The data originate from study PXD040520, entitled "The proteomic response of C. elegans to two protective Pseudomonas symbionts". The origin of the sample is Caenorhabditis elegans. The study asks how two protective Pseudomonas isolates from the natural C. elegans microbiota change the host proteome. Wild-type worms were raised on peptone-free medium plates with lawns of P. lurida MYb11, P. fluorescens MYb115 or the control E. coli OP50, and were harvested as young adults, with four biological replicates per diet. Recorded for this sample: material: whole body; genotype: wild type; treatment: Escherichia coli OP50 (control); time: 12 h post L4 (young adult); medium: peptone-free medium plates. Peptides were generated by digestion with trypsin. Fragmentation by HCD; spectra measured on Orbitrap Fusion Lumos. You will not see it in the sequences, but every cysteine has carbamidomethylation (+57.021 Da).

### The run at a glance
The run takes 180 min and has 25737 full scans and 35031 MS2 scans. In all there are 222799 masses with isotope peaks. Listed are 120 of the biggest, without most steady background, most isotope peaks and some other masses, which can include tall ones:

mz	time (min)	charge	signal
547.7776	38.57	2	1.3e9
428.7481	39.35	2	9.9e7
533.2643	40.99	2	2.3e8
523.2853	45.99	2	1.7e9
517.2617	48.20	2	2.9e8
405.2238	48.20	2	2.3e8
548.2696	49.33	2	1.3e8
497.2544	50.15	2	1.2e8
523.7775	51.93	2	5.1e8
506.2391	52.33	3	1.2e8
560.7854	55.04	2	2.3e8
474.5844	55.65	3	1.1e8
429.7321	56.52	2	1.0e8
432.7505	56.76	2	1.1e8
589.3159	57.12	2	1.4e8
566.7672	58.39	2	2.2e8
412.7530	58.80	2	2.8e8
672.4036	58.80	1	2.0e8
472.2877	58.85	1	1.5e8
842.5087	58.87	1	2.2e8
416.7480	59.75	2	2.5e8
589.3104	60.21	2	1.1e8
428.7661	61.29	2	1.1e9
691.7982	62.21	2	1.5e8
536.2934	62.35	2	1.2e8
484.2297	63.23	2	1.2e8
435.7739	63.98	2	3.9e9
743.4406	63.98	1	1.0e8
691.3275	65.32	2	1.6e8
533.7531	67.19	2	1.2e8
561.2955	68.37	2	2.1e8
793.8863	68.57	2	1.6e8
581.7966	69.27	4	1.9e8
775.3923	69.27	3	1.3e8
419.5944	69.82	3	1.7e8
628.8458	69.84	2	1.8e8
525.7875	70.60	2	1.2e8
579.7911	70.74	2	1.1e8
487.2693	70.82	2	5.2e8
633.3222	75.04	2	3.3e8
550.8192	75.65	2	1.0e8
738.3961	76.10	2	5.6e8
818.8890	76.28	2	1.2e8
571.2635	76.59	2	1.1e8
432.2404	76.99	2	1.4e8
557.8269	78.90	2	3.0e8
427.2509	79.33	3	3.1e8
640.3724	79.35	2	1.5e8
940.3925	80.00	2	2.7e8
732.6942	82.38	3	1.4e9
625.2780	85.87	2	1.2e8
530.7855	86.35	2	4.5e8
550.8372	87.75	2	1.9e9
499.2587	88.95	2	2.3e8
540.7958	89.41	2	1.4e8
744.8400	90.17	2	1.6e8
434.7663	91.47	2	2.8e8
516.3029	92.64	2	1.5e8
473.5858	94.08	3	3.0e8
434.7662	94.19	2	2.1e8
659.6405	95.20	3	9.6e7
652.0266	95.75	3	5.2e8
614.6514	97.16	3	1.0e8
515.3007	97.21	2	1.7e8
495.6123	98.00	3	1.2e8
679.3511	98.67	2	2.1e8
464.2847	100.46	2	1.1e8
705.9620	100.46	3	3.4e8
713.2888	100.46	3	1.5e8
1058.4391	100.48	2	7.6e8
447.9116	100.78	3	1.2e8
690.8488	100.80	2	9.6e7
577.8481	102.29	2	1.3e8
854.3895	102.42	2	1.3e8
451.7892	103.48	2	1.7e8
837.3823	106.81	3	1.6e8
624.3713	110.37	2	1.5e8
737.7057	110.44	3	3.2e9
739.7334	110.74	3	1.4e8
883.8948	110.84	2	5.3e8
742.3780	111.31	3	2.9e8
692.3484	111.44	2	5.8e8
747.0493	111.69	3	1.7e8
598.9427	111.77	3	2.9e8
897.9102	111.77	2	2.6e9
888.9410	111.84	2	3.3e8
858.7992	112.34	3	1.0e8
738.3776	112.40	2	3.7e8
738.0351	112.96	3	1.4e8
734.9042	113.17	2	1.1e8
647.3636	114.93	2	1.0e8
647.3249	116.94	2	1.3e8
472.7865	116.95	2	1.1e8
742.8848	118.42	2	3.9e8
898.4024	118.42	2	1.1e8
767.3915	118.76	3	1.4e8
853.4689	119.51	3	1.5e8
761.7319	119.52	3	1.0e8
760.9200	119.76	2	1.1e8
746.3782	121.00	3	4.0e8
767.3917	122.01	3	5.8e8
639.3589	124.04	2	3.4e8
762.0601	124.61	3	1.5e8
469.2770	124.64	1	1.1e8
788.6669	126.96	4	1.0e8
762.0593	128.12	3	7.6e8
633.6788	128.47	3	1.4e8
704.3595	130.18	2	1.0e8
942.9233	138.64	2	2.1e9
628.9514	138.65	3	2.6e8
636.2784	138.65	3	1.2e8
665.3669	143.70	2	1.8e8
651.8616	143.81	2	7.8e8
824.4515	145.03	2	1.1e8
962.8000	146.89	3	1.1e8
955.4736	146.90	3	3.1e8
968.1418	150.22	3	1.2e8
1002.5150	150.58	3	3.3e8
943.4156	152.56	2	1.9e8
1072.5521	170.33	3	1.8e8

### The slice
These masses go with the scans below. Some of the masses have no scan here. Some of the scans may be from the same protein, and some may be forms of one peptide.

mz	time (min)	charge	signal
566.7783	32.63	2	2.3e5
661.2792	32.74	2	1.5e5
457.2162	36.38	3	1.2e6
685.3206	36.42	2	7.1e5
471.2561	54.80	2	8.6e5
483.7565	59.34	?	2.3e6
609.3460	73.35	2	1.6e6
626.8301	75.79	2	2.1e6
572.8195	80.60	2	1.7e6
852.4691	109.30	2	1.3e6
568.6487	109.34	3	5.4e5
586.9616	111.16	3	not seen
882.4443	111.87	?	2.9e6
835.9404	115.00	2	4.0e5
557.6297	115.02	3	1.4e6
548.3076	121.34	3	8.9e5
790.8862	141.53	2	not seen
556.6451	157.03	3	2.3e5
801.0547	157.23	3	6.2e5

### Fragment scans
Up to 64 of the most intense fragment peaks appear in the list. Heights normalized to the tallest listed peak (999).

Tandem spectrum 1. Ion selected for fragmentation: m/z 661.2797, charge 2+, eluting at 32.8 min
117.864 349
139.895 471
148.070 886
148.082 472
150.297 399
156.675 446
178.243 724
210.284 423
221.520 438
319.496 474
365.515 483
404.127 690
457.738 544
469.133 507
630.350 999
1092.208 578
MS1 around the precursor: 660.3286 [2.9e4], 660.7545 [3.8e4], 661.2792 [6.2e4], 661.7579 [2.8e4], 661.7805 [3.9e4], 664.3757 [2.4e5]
Explained peaks: 630.350 = y6, 404.127 = b3
Possible identities:
- NCEQCPGLSEK - 60%
- anything else - 40%

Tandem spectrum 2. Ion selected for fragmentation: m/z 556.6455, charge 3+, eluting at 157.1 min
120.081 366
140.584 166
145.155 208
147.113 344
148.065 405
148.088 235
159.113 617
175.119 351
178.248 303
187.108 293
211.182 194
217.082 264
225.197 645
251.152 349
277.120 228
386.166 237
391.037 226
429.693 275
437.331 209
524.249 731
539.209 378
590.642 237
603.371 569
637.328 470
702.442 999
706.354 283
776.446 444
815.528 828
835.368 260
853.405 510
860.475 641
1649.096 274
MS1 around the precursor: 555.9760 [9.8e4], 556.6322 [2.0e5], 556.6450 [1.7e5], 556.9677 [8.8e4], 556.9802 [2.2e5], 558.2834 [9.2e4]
Explained peaks: 147.113 = y1, 603.371 = y5, 702.442 = y6, 815.528 = y7, 251.152 = b2, 524.249 = b5, 637.328 = b6, 853.405 = b8, 706.354 = b7-H2O, 217.082 = int. SE
Possible identities:
- HLSDALSELVELTLK - 99%

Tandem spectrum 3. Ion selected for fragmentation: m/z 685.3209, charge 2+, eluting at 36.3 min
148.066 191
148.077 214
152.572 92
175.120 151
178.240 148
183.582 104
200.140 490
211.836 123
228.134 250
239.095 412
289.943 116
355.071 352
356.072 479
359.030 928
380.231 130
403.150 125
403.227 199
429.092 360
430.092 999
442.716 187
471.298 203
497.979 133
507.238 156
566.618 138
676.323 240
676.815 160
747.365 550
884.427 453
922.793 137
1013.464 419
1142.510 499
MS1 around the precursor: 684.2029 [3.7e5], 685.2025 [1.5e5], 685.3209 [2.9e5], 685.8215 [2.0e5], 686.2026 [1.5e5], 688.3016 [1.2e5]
Explained peaks: 175.120 = y1, 403.227 = y3, 676.323 = y6, 747.365 = y7, 884.427 = y8, 442.716 = y8 2+, 1013.464 = y9, 507.238 = y9 2+, 1142.510 = y10, 228.134 = b2, 200.140 = a2, 676.815 = p-NH3 2+
Possible identities:
- NIEEHAASDVER - 99%

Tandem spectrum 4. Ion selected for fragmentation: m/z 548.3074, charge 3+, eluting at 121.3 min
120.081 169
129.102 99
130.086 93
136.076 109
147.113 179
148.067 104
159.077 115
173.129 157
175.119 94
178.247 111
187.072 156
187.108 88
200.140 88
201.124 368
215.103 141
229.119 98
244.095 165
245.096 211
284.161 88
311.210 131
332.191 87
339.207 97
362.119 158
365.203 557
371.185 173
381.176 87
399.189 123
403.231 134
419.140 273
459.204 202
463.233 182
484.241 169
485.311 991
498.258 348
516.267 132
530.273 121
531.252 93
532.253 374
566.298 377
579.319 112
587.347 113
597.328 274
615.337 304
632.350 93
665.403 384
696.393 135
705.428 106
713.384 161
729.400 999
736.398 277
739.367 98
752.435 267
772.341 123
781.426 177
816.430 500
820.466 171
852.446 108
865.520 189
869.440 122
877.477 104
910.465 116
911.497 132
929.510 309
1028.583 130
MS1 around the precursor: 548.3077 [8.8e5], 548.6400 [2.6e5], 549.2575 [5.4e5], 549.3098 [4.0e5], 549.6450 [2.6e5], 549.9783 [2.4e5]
Explained peaks: 147.113 = y1, 485.311 = y5, 632.350 = y6, 729.400 = y7, 365.203 = y7 2+, 816.430 = y8, 929.510 = y9, 1028.583 = y10, 215.103 = b2, 516.267 = b5, 615.337 = b6, 129.102 = y1-H2O, 130.086 = y1-NH3, 665.403 = y7-CH4SO, 752.435 = y8-CH4SO, 865.520 = y9-CH4SO, 911.497 = y9-H2O, 498.258 = b5-H2O, 597.328 = b6-H2O, 696.393 = b7-H2O, 187.108 = a2, 173.129 = int. LS-CO, 201.124 = int. LS, 229.119 = int. DL, 245.096 = int. PM(ox)
Possible identities:
- VDLSTVVLSPM(ox)PGAIK - 99%

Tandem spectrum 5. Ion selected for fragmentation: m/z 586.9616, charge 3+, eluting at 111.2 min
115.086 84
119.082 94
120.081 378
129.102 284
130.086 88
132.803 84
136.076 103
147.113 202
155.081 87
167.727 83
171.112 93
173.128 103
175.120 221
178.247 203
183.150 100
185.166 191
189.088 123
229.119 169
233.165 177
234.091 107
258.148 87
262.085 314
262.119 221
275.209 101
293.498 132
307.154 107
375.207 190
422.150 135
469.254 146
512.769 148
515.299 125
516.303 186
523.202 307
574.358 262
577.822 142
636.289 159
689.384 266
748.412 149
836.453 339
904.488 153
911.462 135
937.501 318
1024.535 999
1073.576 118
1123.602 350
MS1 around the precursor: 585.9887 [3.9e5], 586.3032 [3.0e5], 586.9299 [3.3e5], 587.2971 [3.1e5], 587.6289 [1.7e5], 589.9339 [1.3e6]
Explained peaks: 147.113 = y1, 275.209 = y2, 574.358 = y5, 689.384 = y6, 836.453 = y7, 937.501 = y8, 469.254 = y8 2+, 1024.535 = y9, 512.769 = y9 2+, 1123.602 = y10, 262.085 = b2, 523.202 = b4, 636.289 = b5, 129.102 = y1-H2O, 130.086 = y1-NH3, 234.091 = a2, 171.112 = int. GL, 189.088 = int. ST, 262.119 = int. NF, 422.150 = int. CNF, 120.081 = Imm-F
Possible identities:
- TCNFLVSTFDEGLKK - 99%

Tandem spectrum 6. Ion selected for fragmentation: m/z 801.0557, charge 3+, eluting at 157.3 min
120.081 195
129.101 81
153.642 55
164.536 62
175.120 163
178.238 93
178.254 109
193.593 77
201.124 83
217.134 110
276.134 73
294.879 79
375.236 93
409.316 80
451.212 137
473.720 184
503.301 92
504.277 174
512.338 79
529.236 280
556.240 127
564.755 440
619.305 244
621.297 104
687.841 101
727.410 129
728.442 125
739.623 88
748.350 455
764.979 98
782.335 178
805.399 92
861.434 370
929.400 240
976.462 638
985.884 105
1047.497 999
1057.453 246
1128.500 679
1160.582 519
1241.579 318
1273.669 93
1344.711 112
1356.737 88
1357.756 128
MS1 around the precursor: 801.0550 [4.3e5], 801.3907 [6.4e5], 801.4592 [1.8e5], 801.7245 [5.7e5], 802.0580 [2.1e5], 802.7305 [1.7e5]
Explained peaks: 175.120 = y1, 375.236 = y3, 504.277 = y4, 619.305 = y5, 748.350 = y6, 861.434 = y7, 976.462 = y8, 1047.497 = y9, 1160.582 = y10, 1273.669 = y11, 1344.711 = y12, 782.335 = b7, 929.400 = b8, 1057.453 = b9, 529.236 = b9 2+, 1128.500 = b10, 564.755 = b10 2+, 1241.579 = b11, 621.297 = b11 2+, 556.240 = b10-NH3 2+, 201.124 = int. SL, 276.134 = int. FQ, 120.081 = Imm-F
Possible identities:
- LAEHDDTFQALLADIEDESLR - 99%

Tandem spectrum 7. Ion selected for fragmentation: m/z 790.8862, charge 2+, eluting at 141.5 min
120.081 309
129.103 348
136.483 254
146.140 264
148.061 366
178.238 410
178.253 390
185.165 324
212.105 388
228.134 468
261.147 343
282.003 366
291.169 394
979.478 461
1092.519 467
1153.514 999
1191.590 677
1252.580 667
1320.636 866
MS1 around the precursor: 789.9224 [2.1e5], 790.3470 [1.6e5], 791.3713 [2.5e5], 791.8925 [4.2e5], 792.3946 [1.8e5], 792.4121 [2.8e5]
Explained peaks: 148.061 = y1, 261.147 = y2, 1153.514 = y10, 1252.580 = y11, 228.134 = b3, 1092.519 = b11, 1191.590 = b12, 1320.636 = b13, 129.103 = a2
Possible identities:
- VGATVDEGEVLVELE with a sodium ion in place of a proton (+21.982 Da) (unlocalised) - 90%

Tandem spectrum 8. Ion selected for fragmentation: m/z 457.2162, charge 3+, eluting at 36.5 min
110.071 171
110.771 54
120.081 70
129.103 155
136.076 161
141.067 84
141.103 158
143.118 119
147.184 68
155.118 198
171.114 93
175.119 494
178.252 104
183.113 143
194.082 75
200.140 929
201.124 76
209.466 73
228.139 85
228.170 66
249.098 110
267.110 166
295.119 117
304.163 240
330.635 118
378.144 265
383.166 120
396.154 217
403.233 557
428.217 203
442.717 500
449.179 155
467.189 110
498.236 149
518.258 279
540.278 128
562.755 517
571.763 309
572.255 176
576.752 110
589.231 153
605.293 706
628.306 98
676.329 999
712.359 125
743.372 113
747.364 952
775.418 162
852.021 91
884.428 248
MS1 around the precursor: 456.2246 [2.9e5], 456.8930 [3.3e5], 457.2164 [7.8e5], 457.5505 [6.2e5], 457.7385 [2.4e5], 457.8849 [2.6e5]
The same neutral mass as scan 3, at another charge and at about the same time. Shared peaks include scan 3's b2, y1, y3, y6, y7, y8 and y8 2+.
Explained peaks: 175.119 = y1, 304.163 = y2, 403.233 = y3, 518.258 = y4, 605.293 = y5, 676.329 = y6, 747.364 = y7, 884.428 = y8, 442.717 = y8 2+, 571.763 = y10 2+, 628.306 = y11 2+, 228.139 = b2, 498.236 = y9-H2O 2+, 562.755 = y10-H2O 2+, 200.140 = a2, 249.098 = int. EH-H2O, 267.110 = int. EH, 378.144 = int. EEH-H2O, 396.154 = int. EEH, 467.189 = int. EEHA, 110.071 = Imm-H
Possible identities:
- NIEEHAASDVER - 99%

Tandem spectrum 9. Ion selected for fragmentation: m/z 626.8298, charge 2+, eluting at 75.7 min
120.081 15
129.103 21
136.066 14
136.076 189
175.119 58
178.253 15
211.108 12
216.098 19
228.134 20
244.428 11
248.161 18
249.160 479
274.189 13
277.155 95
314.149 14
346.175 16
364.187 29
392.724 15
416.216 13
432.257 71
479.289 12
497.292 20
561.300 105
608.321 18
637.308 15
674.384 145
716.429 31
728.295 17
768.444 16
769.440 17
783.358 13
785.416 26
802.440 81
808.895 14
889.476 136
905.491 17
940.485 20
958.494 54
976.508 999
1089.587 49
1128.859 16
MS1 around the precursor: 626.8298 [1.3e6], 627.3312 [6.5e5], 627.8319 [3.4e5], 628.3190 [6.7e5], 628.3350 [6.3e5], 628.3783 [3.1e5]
Explained peaks: 175.119 = y1, 274.189 = y2, 432.257 = y4, 561.300 = y5, 674.384 = y6, 802.440 = y7, 889.476 = y8, 976.508 = y9, 1089.587 = y10, 277.155 = b2, 364.187 = b3, 785.416 = y7-NH3, 392.724 = y7-H2O 2+, 958.494 = y9-H2O, 346.175 = b3-H2O, 249.160 = a2, 216.098 = int. SQ, 416.216 = int. ISSQ, 136.076 = Imm-Y
Possible identities:
- YISSQLESAVR - 99%

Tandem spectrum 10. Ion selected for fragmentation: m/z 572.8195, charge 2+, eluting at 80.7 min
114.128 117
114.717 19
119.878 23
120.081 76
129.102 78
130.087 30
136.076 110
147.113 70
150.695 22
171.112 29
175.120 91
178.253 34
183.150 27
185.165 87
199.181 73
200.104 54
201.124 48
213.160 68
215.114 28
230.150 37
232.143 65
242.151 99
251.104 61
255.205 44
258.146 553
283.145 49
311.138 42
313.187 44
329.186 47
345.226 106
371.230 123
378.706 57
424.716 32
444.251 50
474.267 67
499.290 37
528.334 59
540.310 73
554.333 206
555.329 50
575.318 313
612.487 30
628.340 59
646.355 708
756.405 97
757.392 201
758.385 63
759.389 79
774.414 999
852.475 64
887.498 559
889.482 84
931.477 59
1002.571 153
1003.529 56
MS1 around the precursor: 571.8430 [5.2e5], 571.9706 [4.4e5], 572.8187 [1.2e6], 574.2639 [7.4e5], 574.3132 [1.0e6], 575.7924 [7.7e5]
Explained peaks: 175.120 = y1, 232.143 = y2, 345.226 = y3, 474.267 = y4, 575.318 = y5, 646.355 = y6, 774.414 = y7, 887.498 = y8, 444.251 = y8 2+, 258.146 = b3, 371.230 = b4, 499.290 = b5, 215.114 = y2-NH3, 628.340 = y6-H2O, 756.405 = y7-H2O, 757.392 = y7-NH3, 378.706 = y7-H2O 2+, 230.150 = a3, 171.112 = int. GI, 200.104 = int. QA, 242.151 = int. IQ, 313.187 = int. IQA
Possible identities:
- SGIIQATELGR - 99%

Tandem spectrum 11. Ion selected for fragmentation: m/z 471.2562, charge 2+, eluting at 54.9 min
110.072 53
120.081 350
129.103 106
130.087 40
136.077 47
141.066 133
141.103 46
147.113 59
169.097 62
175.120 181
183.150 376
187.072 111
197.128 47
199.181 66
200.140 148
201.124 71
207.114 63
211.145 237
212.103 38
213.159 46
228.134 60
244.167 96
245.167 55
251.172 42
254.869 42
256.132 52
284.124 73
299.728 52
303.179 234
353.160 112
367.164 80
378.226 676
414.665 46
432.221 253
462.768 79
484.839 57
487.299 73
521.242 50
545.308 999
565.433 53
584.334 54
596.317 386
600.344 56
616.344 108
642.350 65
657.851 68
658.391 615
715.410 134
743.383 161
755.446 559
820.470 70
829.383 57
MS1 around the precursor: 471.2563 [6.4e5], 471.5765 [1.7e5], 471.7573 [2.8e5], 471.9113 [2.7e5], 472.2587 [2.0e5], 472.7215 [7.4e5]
Explained peaks: 175.120 = y1, 303.179 = y2, 432.221 = y3, 545.308 = y4, 658.391 = y5, 755.446 = y6, 378.226 = y6 2+, 187.072 = b2, 284.124 = b3, 256.132 = a3, 183.150 = int. PL-CO, 211.145 = int. PL
Possible identities:
- ADPLLEQR - 99%

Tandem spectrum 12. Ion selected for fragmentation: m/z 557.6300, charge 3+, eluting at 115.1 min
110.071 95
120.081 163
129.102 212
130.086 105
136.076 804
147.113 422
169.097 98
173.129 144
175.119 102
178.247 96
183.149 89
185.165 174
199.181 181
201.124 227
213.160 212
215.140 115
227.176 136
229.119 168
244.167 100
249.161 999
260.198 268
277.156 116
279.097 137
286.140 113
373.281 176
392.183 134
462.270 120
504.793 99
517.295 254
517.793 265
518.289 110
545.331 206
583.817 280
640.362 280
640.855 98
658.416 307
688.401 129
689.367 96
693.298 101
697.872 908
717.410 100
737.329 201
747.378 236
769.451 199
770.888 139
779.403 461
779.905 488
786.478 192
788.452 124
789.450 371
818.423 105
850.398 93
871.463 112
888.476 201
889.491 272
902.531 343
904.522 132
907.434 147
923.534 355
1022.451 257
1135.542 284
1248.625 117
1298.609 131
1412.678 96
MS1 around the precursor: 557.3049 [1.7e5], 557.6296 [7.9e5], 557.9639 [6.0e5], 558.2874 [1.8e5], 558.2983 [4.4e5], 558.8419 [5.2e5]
Explained peaks: 147.113 = y1, 260.198 = y2, 373.281 = y3, 545.331 = y5, 658.416 = y6, 786.478 = y7, 923.534 = y8, 462.270 = y8 2+, 583.817 = y10 2+, 640.362 = y11 2+, 697.872 = y12 2+, 779.403 = y13 2+, 277.156 = b2, 392.183 = b3, 1298.609 = b11, 129.102 = y1-H2O, 130.086 = y1-NH3, 769.451 = y7-NH3, 517.295 = y9-H2O 2+, 517.793 = y9-NH3 2+, 770.888 = y13-NH3 2+, 249.161 = a2, 199.181 = int. LI-CO, 201.124 = int. DL-CO, 227.176 = int. LI, 229.119 = int. DL, 279.097 = int. YD, 286.140 = int. LGD, 110.071 = Imm-H, 136.076 = Imm-Y, 779.905 = y13 2+ iso1
Possible identities:
- LYDLDQHQLGDLIK - 99%

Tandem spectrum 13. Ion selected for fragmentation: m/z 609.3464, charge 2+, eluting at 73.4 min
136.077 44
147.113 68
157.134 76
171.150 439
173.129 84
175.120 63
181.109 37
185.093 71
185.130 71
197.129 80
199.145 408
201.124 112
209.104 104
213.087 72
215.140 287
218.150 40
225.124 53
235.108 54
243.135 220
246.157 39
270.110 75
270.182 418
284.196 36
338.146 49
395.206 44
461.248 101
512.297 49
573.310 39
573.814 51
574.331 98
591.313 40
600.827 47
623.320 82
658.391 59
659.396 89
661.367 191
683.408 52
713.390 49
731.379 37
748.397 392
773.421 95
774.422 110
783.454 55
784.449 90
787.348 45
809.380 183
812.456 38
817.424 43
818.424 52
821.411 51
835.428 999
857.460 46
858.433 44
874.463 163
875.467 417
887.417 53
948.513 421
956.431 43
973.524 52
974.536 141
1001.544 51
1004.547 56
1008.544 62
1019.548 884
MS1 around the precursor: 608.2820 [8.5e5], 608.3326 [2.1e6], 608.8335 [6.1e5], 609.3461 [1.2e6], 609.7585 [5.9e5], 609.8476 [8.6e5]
Explained peaks: 175.120 = y1, 246.157 = y2, 461.248 = y4, 574.331 = y5, 661.367 = y6, 748.397 = y7, 835.428 = y8, 948.513 = y9, 1019.548 = y10, 199.145 = b2, 270.182 = b3, 817.424 = y8-H2O, 1001.544 = y10-H2O, 171.150 = a2, 157.134 = int. AL-CO, 173.129 = int. LS-CO, 185.130 = int. AL, 197.129 = int. LT-H2O, 201.124 = int. LS, 215.140 = int. LT, 284.196 = int. VAL
Possible identities:
- VVALSSSLTNAR - 99%

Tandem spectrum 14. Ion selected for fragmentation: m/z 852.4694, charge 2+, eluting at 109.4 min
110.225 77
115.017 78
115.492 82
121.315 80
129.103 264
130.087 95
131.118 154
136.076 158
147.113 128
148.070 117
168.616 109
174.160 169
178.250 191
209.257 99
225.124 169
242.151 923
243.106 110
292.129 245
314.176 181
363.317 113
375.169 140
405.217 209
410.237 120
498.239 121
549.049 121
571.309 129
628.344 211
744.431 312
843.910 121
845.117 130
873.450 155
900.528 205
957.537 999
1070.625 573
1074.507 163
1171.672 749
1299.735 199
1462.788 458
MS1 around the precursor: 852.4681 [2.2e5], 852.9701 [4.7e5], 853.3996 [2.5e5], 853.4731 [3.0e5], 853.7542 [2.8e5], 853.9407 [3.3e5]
Explained peaks: 147.113 = y1, 744.431 = y6, 900.528 = y8, 957.537 = y9, 1070.625 = y10, 1171.672 = y11, 1299.735 = y12, 1462.788 = y13, 242.151 = b2, 405.217 = b3, 129.103 = y1-H2O, 130.087 = y1-NH3, 225.124 = b2-NH3, 292.129 = int. QY, 136.076 = Imm-Y
Possible identities:
- LQYQTLGGVNQIELK - 99%

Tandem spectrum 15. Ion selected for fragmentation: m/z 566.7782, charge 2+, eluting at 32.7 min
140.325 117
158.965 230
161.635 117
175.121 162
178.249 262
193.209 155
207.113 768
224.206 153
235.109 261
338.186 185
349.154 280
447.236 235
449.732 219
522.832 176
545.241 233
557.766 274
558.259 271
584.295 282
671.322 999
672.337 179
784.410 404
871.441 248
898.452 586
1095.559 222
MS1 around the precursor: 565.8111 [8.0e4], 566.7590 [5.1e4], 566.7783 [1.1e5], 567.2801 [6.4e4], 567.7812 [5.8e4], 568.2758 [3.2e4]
Explained peaks: 175.121 = y1, 447.236 = y4, 584.295 = y5, 671.322 = y6, 784.410 = y7, 898.452 = y8, 449.732 = y8 2+, 235.109 = b2, 349.154 = b3, 207.113 = a2, 558.259 = p-NH3 2+, 338.186 = int. LSH
Possible identities:
- SFNLSHNASR - 99%

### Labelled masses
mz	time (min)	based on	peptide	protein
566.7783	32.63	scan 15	SFNLSHNASR	snrp-200
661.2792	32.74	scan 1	NCEQCPGLSEK (uncertain)	crld-1, if the peptide is right
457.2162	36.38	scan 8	NIEEHAASDVER	rab-8
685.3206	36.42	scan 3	NIEEHAASDVER	rab-8
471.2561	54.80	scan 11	ADPLLEQR	snrp-200
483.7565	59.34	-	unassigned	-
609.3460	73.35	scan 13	VVALSSSLTNAR	snrp-200
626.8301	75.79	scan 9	YISSQLESAVR	snrp-200
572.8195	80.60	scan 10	SGIIQATELGR	snrp-200
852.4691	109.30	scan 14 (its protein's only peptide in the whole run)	LQYQTLGGVNQIELK	Major sperm protein (Q9XVN1) (rests on one peptide)
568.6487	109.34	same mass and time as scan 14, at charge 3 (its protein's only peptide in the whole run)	LQYQTLGGVNQIELK	Major sperm protein (Q9XVN1) (rests on one peptide)
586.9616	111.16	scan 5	TCNFLVSTFDEGLKK	crld-1
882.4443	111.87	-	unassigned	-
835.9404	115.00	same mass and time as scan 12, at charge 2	LYDLDQHQLGDLIK	snrp-200
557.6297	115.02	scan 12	LYDLDQHQLGDLIK	snrp-200
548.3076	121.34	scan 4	VDLSTVVLSPM(ox)PGAIK	pcca-1
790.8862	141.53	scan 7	VGATVDEGEVLVELE with a sodium ion in place of a proton (+21.982 Da); the site is not settled	pcca-1
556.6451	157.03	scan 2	HLSDALSELVELTLK	snrp-200
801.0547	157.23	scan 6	LAEHDDTFQALLADIEDESLR	snrp-200

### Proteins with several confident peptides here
- Scans 2, 6, 9, 10, 11, 12, 13 and 15: 8 peptides of U5 small nuclear ribonucleoprotein 200 kDa helicase (snrp-200, Q9U2G0). These scans cover residues 938-945, 969-979, 1146-1159, 1470-1492, 1523-1532, 1589-1609 and 1779-1793 of its 2145 residues.
- Scans 4 and 7: 2 peptides of Propionyl-CoA carboxylase alpha chain, mitochondrial (pcca-1, Q19842). These scans cover residues 652-667 and 710-724 of its 724 residues.